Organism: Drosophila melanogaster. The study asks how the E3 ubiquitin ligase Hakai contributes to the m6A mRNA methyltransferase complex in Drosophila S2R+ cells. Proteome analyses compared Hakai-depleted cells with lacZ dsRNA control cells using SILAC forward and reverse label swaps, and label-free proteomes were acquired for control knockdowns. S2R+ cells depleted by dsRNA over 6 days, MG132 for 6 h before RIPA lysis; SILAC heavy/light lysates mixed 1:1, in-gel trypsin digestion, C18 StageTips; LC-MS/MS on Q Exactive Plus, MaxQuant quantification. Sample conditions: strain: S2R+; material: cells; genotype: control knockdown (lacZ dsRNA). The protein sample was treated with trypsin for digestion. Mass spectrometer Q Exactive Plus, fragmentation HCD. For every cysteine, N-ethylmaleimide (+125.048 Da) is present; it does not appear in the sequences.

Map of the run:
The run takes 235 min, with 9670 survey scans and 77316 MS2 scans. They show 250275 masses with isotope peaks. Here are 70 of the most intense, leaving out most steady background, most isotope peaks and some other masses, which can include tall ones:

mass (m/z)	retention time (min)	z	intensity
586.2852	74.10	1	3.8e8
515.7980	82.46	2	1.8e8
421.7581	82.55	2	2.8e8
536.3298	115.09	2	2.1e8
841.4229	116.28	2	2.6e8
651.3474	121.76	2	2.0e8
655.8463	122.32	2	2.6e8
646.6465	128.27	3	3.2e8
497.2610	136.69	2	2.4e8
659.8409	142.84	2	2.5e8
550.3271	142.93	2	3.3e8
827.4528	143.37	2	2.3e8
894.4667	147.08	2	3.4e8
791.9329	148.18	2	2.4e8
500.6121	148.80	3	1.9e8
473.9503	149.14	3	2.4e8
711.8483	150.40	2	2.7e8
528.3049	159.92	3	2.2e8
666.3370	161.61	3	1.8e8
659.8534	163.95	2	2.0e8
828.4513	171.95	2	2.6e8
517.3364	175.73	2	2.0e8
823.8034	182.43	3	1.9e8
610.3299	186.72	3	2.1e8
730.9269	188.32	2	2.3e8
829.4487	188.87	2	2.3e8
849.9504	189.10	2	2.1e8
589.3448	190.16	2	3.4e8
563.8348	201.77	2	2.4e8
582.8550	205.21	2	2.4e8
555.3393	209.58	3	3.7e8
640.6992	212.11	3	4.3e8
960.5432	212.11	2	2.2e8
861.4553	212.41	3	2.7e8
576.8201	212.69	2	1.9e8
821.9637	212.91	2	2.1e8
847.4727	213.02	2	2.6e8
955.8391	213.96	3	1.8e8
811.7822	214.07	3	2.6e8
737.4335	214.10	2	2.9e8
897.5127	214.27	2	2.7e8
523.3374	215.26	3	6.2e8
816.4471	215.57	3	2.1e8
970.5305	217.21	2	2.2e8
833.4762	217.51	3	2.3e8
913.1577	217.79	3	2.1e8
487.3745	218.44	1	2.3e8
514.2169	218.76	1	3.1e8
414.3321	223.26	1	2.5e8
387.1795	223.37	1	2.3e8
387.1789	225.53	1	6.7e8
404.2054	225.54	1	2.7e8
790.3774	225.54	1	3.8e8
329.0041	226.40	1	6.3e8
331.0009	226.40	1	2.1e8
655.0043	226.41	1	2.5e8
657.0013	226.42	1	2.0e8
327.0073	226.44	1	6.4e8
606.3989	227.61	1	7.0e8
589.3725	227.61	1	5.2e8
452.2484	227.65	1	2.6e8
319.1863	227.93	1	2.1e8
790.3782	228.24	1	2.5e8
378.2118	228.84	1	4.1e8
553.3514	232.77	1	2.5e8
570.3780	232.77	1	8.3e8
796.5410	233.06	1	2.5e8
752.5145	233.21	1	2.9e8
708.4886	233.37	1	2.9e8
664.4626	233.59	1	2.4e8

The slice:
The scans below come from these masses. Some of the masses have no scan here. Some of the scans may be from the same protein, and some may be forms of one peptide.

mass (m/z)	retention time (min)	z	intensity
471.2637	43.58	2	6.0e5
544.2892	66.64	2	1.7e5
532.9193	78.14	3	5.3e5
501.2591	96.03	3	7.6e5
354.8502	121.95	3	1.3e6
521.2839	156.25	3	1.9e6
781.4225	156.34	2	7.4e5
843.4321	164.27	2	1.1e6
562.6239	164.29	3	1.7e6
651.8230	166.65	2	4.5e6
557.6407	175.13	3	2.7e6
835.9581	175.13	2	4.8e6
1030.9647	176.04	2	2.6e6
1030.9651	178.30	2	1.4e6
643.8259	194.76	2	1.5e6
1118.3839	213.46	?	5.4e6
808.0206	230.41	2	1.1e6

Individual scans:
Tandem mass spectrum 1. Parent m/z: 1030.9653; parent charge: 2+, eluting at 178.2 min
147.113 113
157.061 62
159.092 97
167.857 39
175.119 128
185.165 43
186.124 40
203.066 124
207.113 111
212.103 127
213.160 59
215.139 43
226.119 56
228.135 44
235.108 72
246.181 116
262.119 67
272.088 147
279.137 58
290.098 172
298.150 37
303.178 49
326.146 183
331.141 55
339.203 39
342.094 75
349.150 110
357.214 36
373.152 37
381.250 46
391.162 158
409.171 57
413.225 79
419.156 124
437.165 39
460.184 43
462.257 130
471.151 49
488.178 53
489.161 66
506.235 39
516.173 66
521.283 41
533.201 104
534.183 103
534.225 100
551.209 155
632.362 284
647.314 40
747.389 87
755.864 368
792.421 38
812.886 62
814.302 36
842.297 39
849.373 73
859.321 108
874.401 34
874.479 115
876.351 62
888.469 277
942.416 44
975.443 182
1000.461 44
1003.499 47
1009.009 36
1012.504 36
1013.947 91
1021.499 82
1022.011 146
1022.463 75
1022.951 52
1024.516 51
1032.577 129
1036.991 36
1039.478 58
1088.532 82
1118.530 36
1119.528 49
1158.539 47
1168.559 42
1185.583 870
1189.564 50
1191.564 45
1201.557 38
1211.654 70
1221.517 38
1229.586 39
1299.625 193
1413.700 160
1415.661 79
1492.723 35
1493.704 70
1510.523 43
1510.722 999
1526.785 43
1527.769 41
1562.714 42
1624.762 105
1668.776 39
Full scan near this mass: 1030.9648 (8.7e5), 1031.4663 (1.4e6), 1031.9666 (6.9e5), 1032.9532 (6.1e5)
Ion assignments:
| m/z | ion |
|---|---|
| 147.113 | y1 +K |
| 246.181 | y2 +V |
| 462.257 | y4 +SE |
| 632.362 | y6 +GL |
| 747.389 | y7 +D |
| 975.443 | y8 +C |
| 1088.532 | y9 +L |
| 1185.583 | y10 +P |
| 1299.625 | y11 +N |
| 1510.722 | y13 +PN |
| 755.864 | y13^2 |
| 1624.762 | y14 +N |
| 812.886 | y14^2 |
| 203.066 | b2 +SD |
| 290.098 | b3 +S |
| 437.165 | b4 +F |
| 551.209 | b5 +N |
| 876.351 | b8 +PNN |
| 357.214 | y3-H2O |
| 1168.559 | y10-NH3 |
| 1492.723 | y13-H2O |
| 1493.704 | y13-NH3 |
| 272.088 | b3-H2O |
| 419.156 | b4-H2O |
| 533.201 | b5-H2O |
| 534.183 | b5-NH3 |
| 859.321 | b8-NH3 |
| 409.171 | a4 |
| 207.113 | int(SF-CO) |
| 212.103 | int(NP) |
| 235.108 | int(SF) |
| 262.119 | int(FN) |
| 326.146 | int(NPN) |
| 331.141 | int(SFN-H2O) |
| 349.150 | int(SFN) |
Likeliest peptide: SDSFNPNNPLCDGLSEVK, 0.99

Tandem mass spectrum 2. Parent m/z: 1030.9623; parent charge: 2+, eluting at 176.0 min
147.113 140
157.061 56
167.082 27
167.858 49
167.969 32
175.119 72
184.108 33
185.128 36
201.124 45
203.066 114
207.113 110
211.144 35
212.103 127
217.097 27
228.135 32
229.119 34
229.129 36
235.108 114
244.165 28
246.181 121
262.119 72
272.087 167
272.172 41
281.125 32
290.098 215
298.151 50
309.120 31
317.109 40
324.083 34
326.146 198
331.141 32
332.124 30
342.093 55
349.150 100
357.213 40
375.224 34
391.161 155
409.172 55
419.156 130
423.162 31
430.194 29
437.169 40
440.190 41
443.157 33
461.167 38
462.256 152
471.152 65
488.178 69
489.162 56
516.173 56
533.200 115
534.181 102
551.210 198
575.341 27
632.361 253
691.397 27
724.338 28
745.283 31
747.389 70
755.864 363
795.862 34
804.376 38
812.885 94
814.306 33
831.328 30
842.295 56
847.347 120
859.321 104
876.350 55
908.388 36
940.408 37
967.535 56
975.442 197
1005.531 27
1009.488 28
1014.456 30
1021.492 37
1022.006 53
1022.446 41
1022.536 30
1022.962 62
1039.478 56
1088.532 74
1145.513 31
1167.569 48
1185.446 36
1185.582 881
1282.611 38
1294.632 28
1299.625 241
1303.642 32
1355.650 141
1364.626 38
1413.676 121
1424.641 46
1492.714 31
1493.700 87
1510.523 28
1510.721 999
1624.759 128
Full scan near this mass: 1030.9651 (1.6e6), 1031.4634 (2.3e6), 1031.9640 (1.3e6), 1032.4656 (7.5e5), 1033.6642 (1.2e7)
The same precursor as scan 1, but 2 min earlier. Shared peaks include scan 1's y8, y9, y10, y11, y13, y13^2, y14 and y14^2.
Ion assignments:
| m/z | ion |
|---|---|
| 147.113 | y1 +K |
| 246.181 | y2 +V |
| 375.224 | y3 +E |
| 462.256 | y4 +S |
| 575.341 | y5 +L |
| 632.361 | y6 +G |
| 747.389 | y7 +D |
| 975.442 | y8 +C |
| 1088.532 | y9 +L |
| 1185.582 | y10 +P |
| 1299.625 | y11 +N |
| 1413.676 | y12 +N |
| 1510.721 | y13 +P |
| 755.864 | y13^2 |
| 1624.759 | y14 +N |
| 812.885 | y14^2 |
| 203.066 | b2 +SD |
| 290.098 | b3 +S |
| 437.169 | b4 +F |
| 551.210 | b5 +N |
| 876.350 | b8 +PNN |
| 357.213 | y3-H2O |
| 1167.569 | y10-H2O |
| 1492.714 | y13-H2O |
| 1493.700 | y13-NH3 |
| 804.376 | y14-NH3^2 |
| 272.087 | b3-H2O |
| 419.156 | b4-H2O |
| 533.200 | b5-H2O |
| 534.181 | b5-NH3 |
| 745.283 | b7-NH3 |
| 859.321 | b8-NH3 |
| 409.172 | a4 |
| 1022.446 | p-NH3^2 |
| 184.108 | int(NP-CO) |
| 201.124 | int(LS) |
| 207.113 | int(SF-CO) |
| 211.144 | int(PL) |
| 212.103 | int(NP) |
| 217.097 | int(SF-H2O) |
| 229.119 | int(EV) |
| 235.108 | int(SF) |
| 262.119 | int(FN) |
| 326.146 | int(NPN) |
| 331.141 | int(SFN-H2O) |
| 349.150 | int(SFN) |
| 440.190 | int(NPNN) |
| 724.338 | int(PLCDGL) |
Likeliest peptide: SDSFNPNNPLCDGLSEVK, 0.99

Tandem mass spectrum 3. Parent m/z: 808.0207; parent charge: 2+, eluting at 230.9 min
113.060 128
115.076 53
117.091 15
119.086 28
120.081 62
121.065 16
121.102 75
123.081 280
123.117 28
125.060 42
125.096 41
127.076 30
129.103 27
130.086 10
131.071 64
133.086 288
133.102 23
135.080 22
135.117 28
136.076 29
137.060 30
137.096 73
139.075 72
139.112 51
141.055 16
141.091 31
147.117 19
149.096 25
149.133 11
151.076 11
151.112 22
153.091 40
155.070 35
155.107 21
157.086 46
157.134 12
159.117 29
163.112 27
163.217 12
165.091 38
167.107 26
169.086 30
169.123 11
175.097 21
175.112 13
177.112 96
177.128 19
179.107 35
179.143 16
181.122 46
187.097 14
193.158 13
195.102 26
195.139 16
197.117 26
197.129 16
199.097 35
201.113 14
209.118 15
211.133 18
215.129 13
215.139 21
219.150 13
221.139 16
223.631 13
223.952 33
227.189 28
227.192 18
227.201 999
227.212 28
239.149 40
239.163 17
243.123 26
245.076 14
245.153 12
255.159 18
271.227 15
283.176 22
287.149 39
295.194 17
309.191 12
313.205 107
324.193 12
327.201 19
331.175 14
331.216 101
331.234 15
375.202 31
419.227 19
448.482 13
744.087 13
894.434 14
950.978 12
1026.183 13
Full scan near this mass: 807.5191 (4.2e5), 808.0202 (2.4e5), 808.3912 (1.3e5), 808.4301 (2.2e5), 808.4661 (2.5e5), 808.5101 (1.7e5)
Ion assignments: -
Likeliest peptide: unknown

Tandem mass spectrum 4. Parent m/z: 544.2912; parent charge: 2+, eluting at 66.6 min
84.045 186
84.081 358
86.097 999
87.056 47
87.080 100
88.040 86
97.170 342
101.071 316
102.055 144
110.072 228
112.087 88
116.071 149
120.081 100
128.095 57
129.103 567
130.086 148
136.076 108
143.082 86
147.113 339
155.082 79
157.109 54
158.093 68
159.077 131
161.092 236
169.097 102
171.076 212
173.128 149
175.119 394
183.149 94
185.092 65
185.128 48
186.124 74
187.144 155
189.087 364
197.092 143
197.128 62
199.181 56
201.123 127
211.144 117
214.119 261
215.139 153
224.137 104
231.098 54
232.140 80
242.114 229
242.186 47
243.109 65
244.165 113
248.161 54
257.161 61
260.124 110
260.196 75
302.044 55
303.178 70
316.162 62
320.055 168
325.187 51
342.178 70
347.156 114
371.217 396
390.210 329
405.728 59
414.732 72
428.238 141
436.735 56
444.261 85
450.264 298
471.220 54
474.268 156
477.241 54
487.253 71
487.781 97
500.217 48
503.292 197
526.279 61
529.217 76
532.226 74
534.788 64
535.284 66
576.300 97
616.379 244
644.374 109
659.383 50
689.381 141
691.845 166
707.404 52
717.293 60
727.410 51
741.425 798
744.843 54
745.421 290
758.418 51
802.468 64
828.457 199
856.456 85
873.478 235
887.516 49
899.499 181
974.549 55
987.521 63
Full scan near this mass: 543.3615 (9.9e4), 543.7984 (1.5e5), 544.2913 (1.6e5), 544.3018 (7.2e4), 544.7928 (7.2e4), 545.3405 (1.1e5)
Ion assignments:
| m/z | ion |
|---|---|
| 175.119 | y1 +R |
| 232.140 | y2 +G |
| 474.268 | y4 +IE |
| 644.374 | y6 +GI |
| 741.425 | y7 +P |
| 371.217 | y7^2 |
| 828.457 | y8 +S |
| 414.732 | y8^2 |
| 899.499 | y9 +A |
| 189.087 | b2 +TS |
| 260.124 | b3 +A |
| 347.156 | b4 +S |
| 157.109 | y1-H2O |
| 158.093 | y1-NH3 |
| 405.728 | y8-H2O^2 |
| 171.076 | b2-H2O |
| 242.114 | b3-H2O |
| 161.092 | a2 |
| 535.284 | p-H2O^2 |
| 84.045 | immonium E-H2O |
| 86.097 | immonium L/I |
| 102.055 | immonium E |
| 112.087 | immonium R-NH3 |
Likeliest peptide: TSASPGIIEGR, 0.99

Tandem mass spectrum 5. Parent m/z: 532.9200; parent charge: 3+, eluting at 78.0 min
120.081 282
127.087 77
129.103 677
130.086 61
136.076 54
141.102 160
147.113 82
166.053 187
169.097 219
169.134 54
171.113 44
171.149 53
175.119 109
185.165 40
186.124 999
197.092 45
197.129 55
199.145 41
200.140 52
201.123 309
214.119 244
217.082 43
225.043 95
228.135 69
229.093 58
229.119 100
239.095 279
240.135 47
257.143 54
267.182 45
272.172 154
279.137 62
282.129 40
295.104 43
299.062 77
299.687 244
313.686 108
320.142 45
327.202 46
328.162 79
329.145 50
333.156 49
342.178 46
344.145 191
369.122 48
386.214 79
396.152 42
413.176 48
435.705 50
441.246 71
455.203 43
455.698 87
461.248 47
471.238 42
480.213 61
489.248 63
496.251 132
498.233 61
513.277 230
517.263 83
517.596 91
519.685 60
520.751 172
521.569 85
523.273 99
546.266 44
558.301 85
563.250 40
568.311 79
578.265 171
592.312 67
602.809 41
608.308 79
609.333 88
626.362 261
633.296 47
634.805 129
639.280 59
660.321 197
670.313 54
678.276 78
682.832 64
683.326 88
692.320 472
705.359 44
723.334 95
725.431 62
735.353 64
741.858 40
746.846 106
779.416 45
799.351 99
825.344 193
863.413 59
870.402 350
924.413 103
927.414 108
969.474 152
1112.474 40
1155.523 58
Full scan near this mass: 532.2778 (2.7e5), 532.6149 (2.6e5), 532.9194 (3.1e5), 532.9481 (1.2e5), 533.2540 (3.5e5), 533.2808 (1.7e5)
Ion assignments:
| m/z | ion |
|---|---|
| 175.119 | y1 +R |
| 272.172 | y2 +P |
| 386.214 | y3 +N |
| 523.273 | y4 +H |
| 670.313 | y5 +M[+15.9949] |
| 799.351 | y6 +E |
| 927.414 | y7 +Q |
| 520.751 | y8^2 +I |
| 1155.523 | y9 +D |
| 578.265 | y9^2 |
| 634.805 | y10^2 +I |
| 692.320 | y11^2 +D |
| 741.858 | y12^2 +V |
| 214.119 | b2 +NV |
| 329.145 | b3 +D |
| 735.353 | y6-CH4SO |
| 863.413 | y7-CH4SO |
| 455.203 | y7-H2O^2 |
| 455.698 | y7-NH3^2 |
| 546.266 | y9-CH4SO^2 |
| 602.809 | y10-CH4SO^2 |
| 660.321 | y11-CH4SO^2 |
| 197.092 | b2-NH3 |
| 186.124 | a2 |
| 344.145 | int(DID) |
Likeliest peptide: NVDIDIQEM[+15.9949]HNPR, 0.99

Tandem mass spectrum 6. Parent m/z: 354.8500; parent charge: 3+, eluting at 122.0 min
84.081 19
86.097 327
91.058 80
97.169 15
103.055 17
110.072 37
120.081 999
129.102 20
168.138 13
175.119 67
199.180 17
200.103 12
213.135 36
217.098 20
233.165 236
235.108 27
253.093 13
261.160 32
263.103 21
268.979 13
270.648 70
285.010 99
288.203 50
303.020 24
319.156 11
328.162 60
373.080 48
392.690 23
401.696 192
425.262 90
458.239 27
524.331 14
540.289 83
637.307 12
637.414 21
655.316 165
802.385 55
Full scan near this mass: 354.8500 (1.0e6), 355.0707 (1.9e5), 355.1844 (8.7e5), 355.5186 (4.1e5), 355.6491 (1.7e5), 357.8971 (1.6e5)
Ion assignments:
| m/z | ion |
|---|---|
| 175.119 | y1 +R |
| 288.203 | y2 +I |
| 425.262 | y3 +H |
| 213.135 | y3^2 |
| 540.289 | y4 +D |
| 270.648 | y4^2 |
| 655.316 | y5 +D |
| 328.162 | y5^2 |
| 802.385 | y6 +F |
| 401.696 | y6^2 |
| 458.239 | y7^2 +L |
| 261.160 | b2 +FL |
| 637.307 | y5-H2O |
| 319.156 | y5-H2O^2 |
| 392.690 | y6-H2O^2 |
| 233.165 | a2 |
| 235.108 | int(FD-CO) |
| 253.093 | int(DH) |
| 263.103 | int(FD) |
| 86.097 | immonium L/I |
| 110.072 | immonium H |
| 120.081 | immonium F |
Likeliest peptide: FLFDDHIR, 0.99

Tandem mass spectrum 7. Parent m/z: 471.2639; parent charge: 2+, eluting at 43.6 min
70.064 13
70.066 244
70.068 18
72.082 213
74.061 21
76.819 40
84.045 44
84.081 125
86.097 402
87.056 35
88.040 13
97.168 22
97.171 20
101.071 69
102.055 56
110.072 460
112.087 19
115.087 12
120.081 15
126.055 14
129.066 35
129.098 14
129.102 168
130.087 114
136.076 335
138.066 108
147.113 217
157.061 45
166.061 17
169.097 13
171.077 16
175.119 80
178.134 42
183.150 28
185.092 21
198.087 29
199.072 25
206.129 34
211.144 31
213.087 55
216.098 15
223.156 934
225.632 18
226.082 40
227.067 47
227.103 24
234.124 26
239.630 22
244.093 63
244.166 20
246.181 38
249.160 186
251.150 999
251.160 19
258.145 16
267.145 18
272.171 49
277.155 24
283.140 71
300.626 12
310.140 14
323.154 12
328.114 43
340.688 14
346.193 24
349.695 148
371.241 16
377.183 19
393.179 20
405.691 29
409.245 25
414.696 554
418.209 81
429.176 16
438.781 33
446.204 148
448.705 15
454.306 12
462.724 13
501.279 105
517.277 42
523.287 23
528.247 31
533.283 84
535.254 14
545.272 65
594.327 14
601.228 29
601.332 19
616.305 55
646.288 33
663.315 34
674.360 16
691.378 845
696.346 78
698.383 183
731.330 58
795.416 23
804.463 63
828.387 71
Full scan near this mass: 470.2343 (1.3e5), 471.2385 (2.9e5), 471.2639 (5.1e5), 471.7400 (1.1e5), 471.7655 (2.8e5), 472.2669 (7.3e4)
Ion assignments:
| m/z | ion |
|---|---|
| 147.113 | y1 +K |
| 246.181 | y2 +V |
| 409.245 | y3 +Y |
| 523.287 | y4 +N |
| 594.327 | y5 +A |
| 691.378 | y6 +P |
| 346.193 | y6^2 |
| 804.463 | y7 +L |
| 251.150 | b2 +HL |
| 533.283 | b5 +PAN |
| 267.145 | b5^2 |
| 696.346 | b6 +Y |
| 795.416 | b7 +V |
| 129.102 | y1-H2O |
| 130.087 | y1-NH3 |
| 223.156 | a2 |
| 169.097 | int(PA) |
| 183.150 | int(LP-CO) |
| 211.144 | int(LP) |
| 283.140 | int(PAN) |
| 377.183 | int(NYV) |
| 446.204 | int(PANY) |
| 545.272 | int(PANYV) |
| 70.066 | immonium P |
| 72.082 | immonium V |
| 84.081 | immonium K-NH3 |
| 86.097 | immonium L/I |
| 87.056 | immonium N |
| 110.072 | immonium H |
| 136.076 | immonium Y |
Likeliest peptide: HLPANYVK, 0.99

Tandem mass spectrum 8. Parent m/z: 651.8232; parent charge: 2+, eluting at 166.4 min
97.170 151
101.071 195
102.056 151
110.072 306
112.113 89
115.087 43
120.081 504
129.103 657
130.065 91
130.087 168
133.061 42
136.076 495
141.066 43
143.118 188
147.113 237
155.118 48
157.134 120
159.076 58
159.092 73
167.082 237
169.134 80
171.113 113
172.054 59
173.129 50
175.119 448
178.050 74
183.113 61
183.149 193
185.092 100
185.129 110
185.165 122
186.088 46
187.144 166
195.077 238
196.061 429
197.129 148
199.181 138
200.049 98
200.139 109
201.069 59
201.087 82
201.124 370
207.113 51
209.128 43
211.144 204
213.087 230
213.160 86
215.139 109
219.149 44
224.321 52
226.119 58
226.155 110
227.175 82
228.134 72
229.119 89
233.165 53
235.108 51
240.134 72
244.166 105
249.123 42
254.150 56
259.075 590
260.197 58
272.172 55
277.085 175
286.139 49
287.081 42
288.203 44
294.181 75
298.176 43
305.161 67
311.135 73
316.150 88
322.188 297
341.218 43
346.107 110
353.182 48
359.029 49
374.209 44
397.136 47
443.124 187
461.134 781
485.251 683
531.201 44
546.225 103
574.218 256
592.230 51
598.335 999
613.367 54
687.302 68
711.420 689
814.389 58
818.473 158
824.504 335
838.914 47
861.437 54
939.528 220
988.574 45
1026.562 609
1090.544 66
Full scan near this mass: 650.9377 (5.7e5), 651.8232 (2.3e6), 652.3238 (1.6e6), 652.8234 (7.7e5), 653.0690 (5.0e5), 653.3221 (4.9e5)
Ion assignments:
| m/z | ion |
|---|---|
| 175.119 | y1 +R |
| 322.188 | y2 +F |
| 485.251 | y3 +Y |
| 598.335 | y4 +I |
| 711.420 | y5 +I |
| 824.504 | y6 +L |
| 939.528 | y7 +D |
| 1026.562 | y8 +S |
| 277.085 | b2 +EM[+15.9949] |
| 592.230 | b5 +SDL |
| 305.161 | y2-NH3 |
| 213.087 | b2-CH4SO |
| 259.075 | b2-H2O |
| 346.107 | b3-H2O |
| 461.134 | b4-H2O |
| 574.218 | b5-H2O |
| 687.302 | b6-H2O |
| 102.056 | a1 |
| 199.181 | int(LI-CO) |
| 201.124 | int(DL-CO) |
| 227.175 | int(LI) |
| 229.119 | int(DL) |
| 316.150 | int(SDL) |
| 120.081 | immonium F |
| 136.076 | immonium Y |
Likeliest peptide: EM[+15.9949]SDLIIYFR, 0.99

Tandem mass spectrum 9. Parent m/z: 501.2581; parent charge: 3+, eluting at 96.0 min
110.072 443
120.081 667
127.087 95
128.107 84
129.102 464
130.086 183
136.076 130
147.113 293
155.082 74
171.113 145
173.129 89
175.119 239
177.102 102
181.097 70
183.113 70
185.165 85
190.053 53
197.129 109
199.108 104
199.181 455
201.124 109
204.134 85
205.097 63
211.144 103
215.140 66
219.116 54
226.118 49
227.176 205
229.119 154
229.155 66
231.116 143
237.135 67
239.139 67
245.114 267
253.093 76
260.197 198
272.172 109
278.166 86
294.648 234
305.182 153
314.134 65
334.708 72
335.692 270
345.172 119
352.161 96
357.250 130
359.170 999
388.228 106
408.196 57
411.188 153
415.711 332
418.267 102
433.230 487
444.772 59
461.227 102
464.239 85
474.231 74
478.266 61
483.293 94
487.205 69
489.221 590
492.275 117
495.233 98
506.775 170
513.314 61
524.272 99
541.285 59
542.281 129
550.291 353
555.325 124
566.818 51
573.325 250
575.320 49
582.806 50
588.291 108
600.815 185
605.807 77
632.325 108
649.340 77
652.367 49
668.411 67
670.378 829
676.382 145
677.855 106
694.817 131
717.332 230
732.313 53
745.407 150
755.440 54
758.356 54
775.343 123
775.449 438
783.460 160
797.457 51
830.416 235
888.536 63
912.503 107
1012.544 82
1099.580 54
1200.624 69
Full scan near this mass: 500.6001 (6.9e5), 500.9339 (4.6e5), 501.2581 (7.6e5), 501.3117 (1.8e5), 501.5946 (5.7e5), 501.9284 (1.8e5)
Ion assignments:
| m/z | ion |
|---|---|
| 147.113 | y1 +K |
| 204.134 | y2 +G |
| 305.182 | y3 +T |
| 418.267 | y4 +I |
| 555.325 | y5 +H |
| 278.166 | y5^2 |
| 668.411 | y6 +I |
| 334.708 | y6^2 |
| 797.457 | y7 +E |
| 478.266 | y9^2 +GT |
| 1012.544 | y10 +G |
| 506.775 | y10^2 |
| 1099.580 | y11 +S |
| 550.291 | y11^2 |
| 1200.624 | y12 +T |
| 600.815 | y12^2 |
| 649.340 | y13^2 +P |
| 433.230 | y13^3 |
| 677.855 | y14^2 +G |
| 205.097 | b2 +FG |
| 129.102 | y1-H2O |
| 130.086 | y1-NH3 |
| 201.124 | y4-NH3^2 |
| 541.285 | y11-H2O^2 |
| 177.102 | a2 |
| 110.072 | immonium H |
| 120.081 | immonium F |
Likeliest peptide: FGPTSGGTEIHITGK, 0.99
Likely interfering peptide: HDVHVELPPSELK/3 at m/z 500.60, with b2 253.093, y2 260.197, b3 352.161, b4 489.221, y5 573.325, b5 588.291, y6 670.378, b6 717.332, y7 783.460, b7 830.416, y8 912.503

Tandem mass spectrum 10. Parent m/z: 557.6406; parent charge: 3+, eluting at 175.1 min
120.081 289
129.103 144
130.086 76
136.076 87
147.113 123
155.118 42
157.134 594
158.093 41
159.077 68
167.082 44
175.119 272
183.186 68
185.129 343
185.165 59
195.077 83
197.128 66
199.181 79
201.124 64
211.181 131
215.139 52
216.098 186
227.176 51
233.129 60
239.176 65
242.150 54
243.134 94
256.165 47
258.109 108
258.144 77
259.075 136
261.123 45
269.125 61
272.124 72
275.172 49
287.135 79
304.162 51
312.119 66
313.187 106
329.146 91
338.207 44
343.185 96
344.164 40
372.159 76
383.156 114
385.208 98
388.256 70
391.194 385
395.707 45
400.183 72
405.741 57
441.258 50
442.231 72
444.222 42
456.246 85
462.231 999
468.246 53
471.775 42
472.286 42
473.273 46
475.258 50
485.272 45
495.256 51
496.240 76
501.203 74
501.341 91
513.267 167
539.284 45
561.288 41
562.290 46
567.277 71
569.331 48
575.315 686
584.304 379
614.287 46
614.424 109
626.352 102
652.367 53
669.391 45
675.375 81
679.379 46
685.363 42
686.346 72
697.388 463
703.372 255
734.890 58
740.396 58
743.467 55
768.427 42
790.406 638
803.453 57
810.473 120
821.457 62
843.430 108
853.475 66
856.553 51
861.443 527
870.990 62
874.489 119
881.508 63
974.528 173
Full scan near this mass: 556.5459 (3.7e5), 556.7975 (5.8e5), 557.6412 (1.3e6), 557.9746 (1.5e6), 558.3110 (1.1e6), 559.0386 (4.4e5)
Ion assignments:
| m/z | ion |
|---|---|
| 175.119 | y1 +R |
| 304.162 | y2 +E |
| 391.194 | y3 +S |
| 462.231 | y4 +A |
| 575.315 | y5 +L |
| 703.372 | y6 +Q |
| 790.406 | y7 +S |
| 395.707 | y7^2 |
| 861.443 | y8 +A |
| 974.528 | y9 +I |
| 185.129 | b2 +AI |
| 313.187 | b3 +Q |
| 442.231 | b4 +E |
| 513.267 | b5 +A |
| 584.304 | b6 +A |
| 697.388 | b7 +L |
| 810.473 | b8 +I |
| 881.508 | b9 +A |
| 158.093 | y1-NH3 |
| 287.135 | y2-NH3 |
| 444.222 | y4-H2O |
| 685.363 | y6-H2O |
| 686.346 | y6-NH3 |
| 343.185 | y6-H2O^2 |
| 843.430 | y8-H2O |
| 734.890 | y14-H2O^2 |
| 495.256 | b5-H2O |
| 496.240 | b5-NH3 |
| 567.277 | b6-NH3 |
| 679.379 | b7-H2O |
| 157.134 | a2 |
| 485.272 | a5 |
| 669.391 | a7 |
| 159.077 | int(AS) |
| 199.181 | int(LI-CO) |
| 216.098 | int(SQ) |
| 227.176 | int(LI) |
| 242.150 | int(IQ) |
| 256.165 | int(AAL) |
| 258.109 | int(QE) |
| 272.124 | int(EAA) |
| 329.146 | int(QEA) |
| 385.208 | int(EAAL) |
| 400.183 | int(QEAA) |
Likeliest peptide: AIQEAALIASQLASER, 0.99

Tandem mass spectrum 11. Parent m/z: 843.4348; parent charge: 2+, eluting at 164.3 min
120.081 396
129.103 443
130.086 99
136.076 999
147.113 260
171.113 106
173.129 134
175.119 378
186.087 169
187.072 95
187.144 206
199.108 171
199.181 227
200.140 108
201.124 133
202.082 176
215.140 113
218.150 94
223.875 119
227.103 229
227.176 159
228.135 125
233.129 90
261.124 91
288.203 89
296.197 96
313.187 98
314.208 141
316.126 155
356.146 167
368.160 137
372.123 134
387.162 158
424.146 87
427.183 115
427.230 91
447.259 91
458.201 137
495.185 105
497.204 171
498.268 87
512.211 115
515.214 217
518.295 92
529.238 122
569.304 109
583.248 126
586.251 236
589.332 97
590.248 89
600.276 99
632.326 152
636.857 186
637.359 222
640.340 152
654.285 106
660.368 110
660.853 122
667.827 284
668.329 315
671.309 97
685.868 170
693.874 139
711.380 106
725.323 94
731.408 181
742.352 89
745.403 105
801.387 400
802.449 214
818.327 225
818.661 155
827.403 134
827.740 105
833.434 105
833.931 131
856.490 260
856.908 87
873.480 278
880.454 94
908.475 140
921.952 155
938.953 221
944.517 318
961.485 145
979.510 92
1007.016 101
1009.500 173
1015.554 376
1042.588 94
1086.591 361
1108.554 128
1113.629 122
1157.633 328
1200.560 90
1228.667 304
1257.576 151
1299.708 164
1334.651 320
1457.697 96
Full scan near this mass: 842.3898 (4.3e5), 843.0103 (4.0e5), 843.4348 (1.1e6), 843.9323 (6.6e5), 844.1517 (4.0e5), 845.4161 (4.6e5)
Ion assignments:
| m/z | ion |
|---|---|
| 147.113 | y1 +K |
| 447.259 | y5 |
| 518.295 | y6 +A |
| 589.332 | y7 +A |
| 660.368 | y8 +A |
| 731.408 | y9 +A |
| 802.449 | y10 +A |
| 873.480 | y11 +A |
| 944.517 | y12 +A |
| 1015.554 | y13 +A |
| 1086.591 | y14 +A |
| 1157.633 | y15 +A |
| 1228.667 | y16 +A |
| 1299.708 | y17 +A |
| 685.868 | y18^2 +A |
| 202.082 | b2 +SN |
| 316.126 | b3 +N |
| 387.162 | b4 +A |
| 458.201 | b5 +A |
| 529.238 | b6 +A |
| 600.276 | b7 +A |
| 671.309 | b8 +A |
| 742.352 | b9 +A |
| 129.103 | y1-H2O |
| 130.086 | y1-NH3 |
| 512.211 | b6-NH3 |
| 583.248 | b7-NH3 |
| 654.285 | b8-NH3 |
| 725.323 | b9-NH3 |
Likeliest peptide: SNNAAAAAAAAAAAAAAAASK, 0.95

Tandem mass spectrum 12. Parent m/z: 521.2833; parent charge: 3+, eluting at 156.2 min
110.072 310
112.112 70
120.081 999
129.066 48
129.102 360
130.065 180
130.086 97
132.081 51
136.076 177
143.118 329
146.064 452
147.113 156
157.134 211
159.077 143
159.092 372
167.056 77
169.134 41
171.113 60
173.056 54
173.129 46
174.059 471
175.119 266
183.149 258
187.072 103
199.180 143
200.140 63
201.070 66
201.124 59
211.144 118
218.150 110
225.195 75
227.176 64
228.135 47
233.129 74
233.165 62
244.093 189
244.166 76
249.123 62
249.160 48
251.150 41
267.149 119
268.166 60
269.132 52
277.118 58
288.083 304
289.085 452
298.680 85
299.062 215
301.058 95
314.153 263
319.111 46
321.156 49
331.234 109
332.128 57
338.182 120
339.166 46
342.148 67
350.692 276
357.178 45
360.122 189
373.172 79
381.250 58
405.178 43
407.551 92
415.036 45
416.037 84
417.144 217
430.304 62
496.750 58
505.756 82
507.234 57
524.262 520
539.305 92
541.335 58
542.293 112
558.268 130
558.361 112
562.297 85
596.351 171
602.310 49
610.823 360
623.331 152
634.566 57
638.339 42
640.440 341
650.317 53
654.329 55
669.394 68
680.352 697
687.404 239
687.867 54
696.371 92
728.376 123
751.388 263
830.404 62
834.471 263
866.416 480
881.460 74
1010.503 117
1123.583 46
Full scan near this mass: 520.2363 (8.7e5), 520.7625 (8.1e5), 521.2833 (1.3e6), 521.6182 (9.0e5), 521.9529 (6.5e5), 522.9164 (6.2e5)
Ion assignments:
| m/z | ion |
|---|---|
| 147.113 | y1 +K |
| 218.150 | y2 +A |
| 331.234 | y3 +L |
| 430.304 | y4 +V |
| 558.361 | y5 +Q |
| 687.404 | y6 +E |
| 834.471 | y7 +F |
| 696.371 | y11^2 |
| 171.113 | b2 +GI |
| 542.293 | b5 +KNE |
| 728.376 | b6 +W |
| 129.102 | y1-H2O |
| 130.086 | y1-NH3 |
| 200.140 | y2-H2O |
| 201.124 | y2-NH3 |
| 541.335 | y5-NH3 |
| 669.394 | y6-H2O |
| 143.118 | a2 |
| 339.166 | int(EQV-H2O) |
| 357.178 | int(EQV) |
| 405.178 | int(FEQ) |
| 558.268 | int(KNEW) |
| 120.081 | immonium F |
| 159.092 | immonium W |
Likeliest peptide: GIKNEWFEQVLAK, 0.99

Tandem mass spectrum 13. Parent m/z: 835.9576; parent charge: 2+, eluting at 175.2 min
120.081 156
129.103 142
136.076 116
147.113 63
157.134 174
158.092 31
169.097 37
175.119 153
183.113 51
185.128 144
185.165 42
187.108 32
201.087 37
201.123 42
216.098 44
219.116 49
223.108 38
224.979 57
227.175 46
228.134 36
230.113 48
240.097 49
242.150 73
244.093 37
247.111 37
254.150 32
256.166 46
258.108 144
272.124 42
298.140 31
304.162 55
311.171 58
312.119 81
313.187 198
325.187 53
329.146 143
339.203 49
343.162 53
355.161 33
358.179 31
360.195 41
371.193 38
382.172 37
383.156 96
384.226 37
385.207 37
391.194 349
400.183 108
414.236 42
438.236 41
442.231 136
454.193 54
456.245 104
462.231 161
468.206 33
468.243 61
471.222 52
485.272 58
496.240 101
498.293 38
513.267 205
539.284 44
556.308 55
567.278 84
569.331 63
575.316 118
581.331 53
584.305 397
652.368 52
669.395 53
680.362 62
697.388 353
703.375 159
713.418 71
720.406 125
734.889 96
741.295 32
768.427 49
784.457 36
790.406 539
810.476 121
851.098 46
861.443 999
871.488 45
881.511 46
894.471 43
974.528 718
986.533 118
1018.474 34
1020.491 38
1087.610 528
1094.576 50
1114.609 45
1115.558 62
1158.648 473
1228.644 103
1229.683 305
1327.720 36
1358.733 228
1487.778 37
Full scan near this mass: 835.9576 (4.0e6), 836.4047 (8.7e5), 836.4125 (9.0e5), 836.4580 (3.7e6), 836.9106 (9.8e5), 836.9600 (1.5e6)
Same neutral mass as scan 10, at another charge and at about the same time. The peaks in common include scan 10's y2, y3, y4, y5, y6, y7, y8 and y9.
Ion assignments:
| m/z | ion |
|---|---|
| 175.119 | y1 +R |
| 304.162 | y2 +E |
| 391.194 | y3 +S |
| 462.231 | y4 +A |
| 575.316 | y5 +L |
| 703.375 | y6 +Q |
| 790.406 | y7 +S |
| 861.443 | y8 +A |
| 974.528 | y9 +I |
| 1087.610 | y10 +L |
| 1158.648 | y11 +A |
| 1229.683 | y12 +A |
| 1358.733 | y13 +E |
| 185.128 | b2 +AI |
| 313.187 | b3 +Q |
| 442.231 | b4 +E |
| 513.267 | b5 +A |
| 584.305 | b6 +A |
| 697.388 | b7 +L |
| 810.476 | b8 +I |
| 881.511 | b9 +A |
| 158.092 | y1-NH3 |
| 734.889 | y14-H2O^2 |
| 496.240 | b5-NH3 |
| 567.278 | b6-NH3 |
| 680.362 | b7-NH3 |
| 157.134 | a2 |
| 414.236 | a4 |
| 485.272 | a5 |
| 556.308 | a6 |
| 669.395 | a7 |
| 201.087 | int(EA) |
| 216.098 | int(SQ) |
| 227.175 | int(LI) |
| 230.113 | int(QE-CO) |
| 240.097 | int(QE-H2O) |
| 242.150 | int(IQ) |
| 256.166 | int(AAL) |
| 258.108 | int(QE) |
| 272.124 | int(EAA) |
| 329.146 | int(QEA) |
| 371.193 | int(IQE) |
| 385.207 | int(EAAL) |
| 400.183 | int(QEAA) |
Likeliest peptide: AIQEAALIASQLASER, 0.99

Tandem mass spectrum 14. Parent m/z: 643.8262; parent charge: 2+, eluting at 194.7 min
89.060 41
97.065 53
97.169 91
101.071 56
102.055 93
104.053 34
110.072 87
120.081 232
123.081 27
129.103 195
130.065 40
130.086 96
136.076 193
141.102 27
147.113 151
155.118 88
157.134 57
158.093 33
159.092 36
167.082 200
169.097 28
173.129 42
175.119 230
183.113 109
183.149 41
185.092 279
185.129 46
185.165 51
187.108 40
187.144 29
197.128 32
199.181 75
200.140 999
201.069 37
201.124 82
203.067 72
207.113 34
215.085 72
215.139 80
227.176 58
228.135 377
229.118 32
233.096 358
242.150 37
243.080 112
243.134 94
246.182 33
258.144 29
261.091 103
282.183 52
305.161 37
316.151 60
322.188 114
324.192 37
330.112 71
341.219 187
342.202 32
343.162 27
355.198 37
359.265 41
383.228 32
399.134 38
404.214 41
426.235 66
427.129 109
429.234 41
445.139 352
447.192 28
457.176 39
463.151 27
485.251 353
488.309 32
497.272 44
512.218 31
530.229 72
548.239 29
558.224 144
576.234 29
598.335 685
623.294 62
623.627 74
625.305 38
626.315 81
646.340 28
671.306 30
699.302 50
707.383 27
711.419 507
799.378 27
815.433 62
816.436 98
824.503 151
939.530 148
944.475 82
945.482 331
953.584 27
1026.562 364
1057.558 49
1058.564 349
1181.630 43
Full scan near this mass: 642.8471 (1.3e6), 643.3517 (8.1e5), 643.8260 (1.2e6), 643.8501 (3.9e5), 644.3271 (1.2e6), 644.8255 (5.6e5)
Compared with scan 8, the neutral mass is about 15.99 Da lighter. Recurring here: that scan's y1, y2, y3, y4, y5, y6, y7 and y8. Shifted by that mass: scan 8's b2 to 261.091, b5 to 576.234.
Ion assignments:
| m/z | ion |
|---|---|
| 175.119 | y1 +R |
| 322.188 | y2 +F |
| 485.251 | y3 +Y |
| 598.335 | y4 +I |
| 711.419 | y5 +I |
| 824.503 | y6 +L |
| 939.530 | y7 +D |
| 1026.562 | y8 +S |
| 261.091 | b2 +EM |
| 463.151 | b4 +SD |
| 576.234 | b5 +L |
| 158.093 | y1-NH3 |
| 305.161 | y2-NH3 |
| 243.080 | b2-H2O |
| 330.112 | b3-H2O |
| 445.139 | b4-H2O |
| 558.224 | b5-H2O |
| 671.306 | b6-H2O |
| 102.055 | a1 |
| 233.096 | a2 |
| 548.239 | a5 |
| 199.181 | int(LI-CO) |
| 201.124 | int(DL-CO) |
| 203.067 | int(SD) |
| 227.176 | int(LI) |
| 229.118 | int(DL) |
| 316.151 | int(SDL) |
| 342.202 | int(DLI) |
| 429.234 | int(SDLI) |
| 447.192 | int(MSDL) |
| 104.053 | immonium M |
| 120.081 | immonium F |
| 136.076 | immonium Y |
Likeliest peptide: EMSDLIIYFR, 0.99

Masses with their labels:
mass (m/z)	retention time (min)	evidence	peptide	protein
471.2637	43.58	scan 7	HLPANYVK	1-phosphatidylinositol 4,5-bisphosphate phosphodiesterase gamma (Q9VXH3)
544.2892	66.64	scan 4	TSASPGIIEGR	PlexA
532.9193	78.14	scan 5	NVDIDIQEM[+15.9949]HNPR	ema
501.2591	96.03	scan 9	FGPTSGGTEIHITGK	PlexA
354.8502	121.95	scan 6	FLFDDHIR	ema
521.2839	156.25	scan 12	GIKNEWFEQVLAK	ema
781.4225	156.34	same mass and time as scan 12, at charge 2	GIKNEWFEQVLAK	ema
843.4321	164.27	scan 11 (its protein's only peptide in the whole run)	SNNAAAAAAAAAAAAAAAASK	JIL-1 (rests on one peptide)
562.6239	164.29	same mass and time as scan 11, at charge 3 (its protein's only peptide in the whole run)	SNNAAAAAAAAAAAAAAAASK	JIL-1 (rests on one peptide)
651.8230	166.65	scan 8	EM[+15.9949]SDLIIYFR	1-phosphatidylinositol 4,5-bisphosphate phosphodiesterase gamma (Q9VXH3)
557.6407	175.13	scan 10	AIQEAALIASQLASER	1-phosphatidylinositol 4,5-bisphosphate phosphodiesterase gamma (Q9VXH3)
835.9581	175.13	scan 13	AIQEAALIASQLASER	1-phosphatidylinositol 4,5-bisphosphate phosphodiesterase gamma (Q9VXH3)
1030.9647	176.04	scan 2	SDSFNPNNPLCDGLSEVK	1-phosphatidylinositol 4,5-bisphosphate phosphodiesterase gamma (Q9VXH3)
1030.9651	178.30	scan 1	SDSFNPNNPLCDGLSEVK	1-phosphatidylinositol 4,5-bisphosphate phosphodiesterase gamma (Q9VXH3)
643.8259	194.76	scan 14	EMSDLIIYFR	1-phosphatidylinositol 4,5-bisphosphate phosphodiesterase gamma (Q9VXH3)
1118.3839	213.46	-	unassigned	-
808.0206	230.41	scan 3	unassigned	-

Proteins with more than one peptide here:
- Scans 1, 2, 7, 8, 10, 13 and 14: 4 peptides of 1-phosphatidylinositol 4,5-bisphosphate phosphodiesterase gamma (sl, Q9VXH3). These scans cover residues 873-880, 952-967, 979-988 and 1093-1110 of its 1236 residues.
- Scans 4 and 9: 2 peptides of Plexin A, isoform A (PlexA, Q9V491). These scans cover residues 987-1001 and 1033-1043 of its 1945 residues.
- Scans 5, 6 and 12: 3 peptides of Protein CLEC16A homolog (ema, Q9VEV4). These scans cover residues 318-330, 506-518 and 784-791 of its 1067 residues.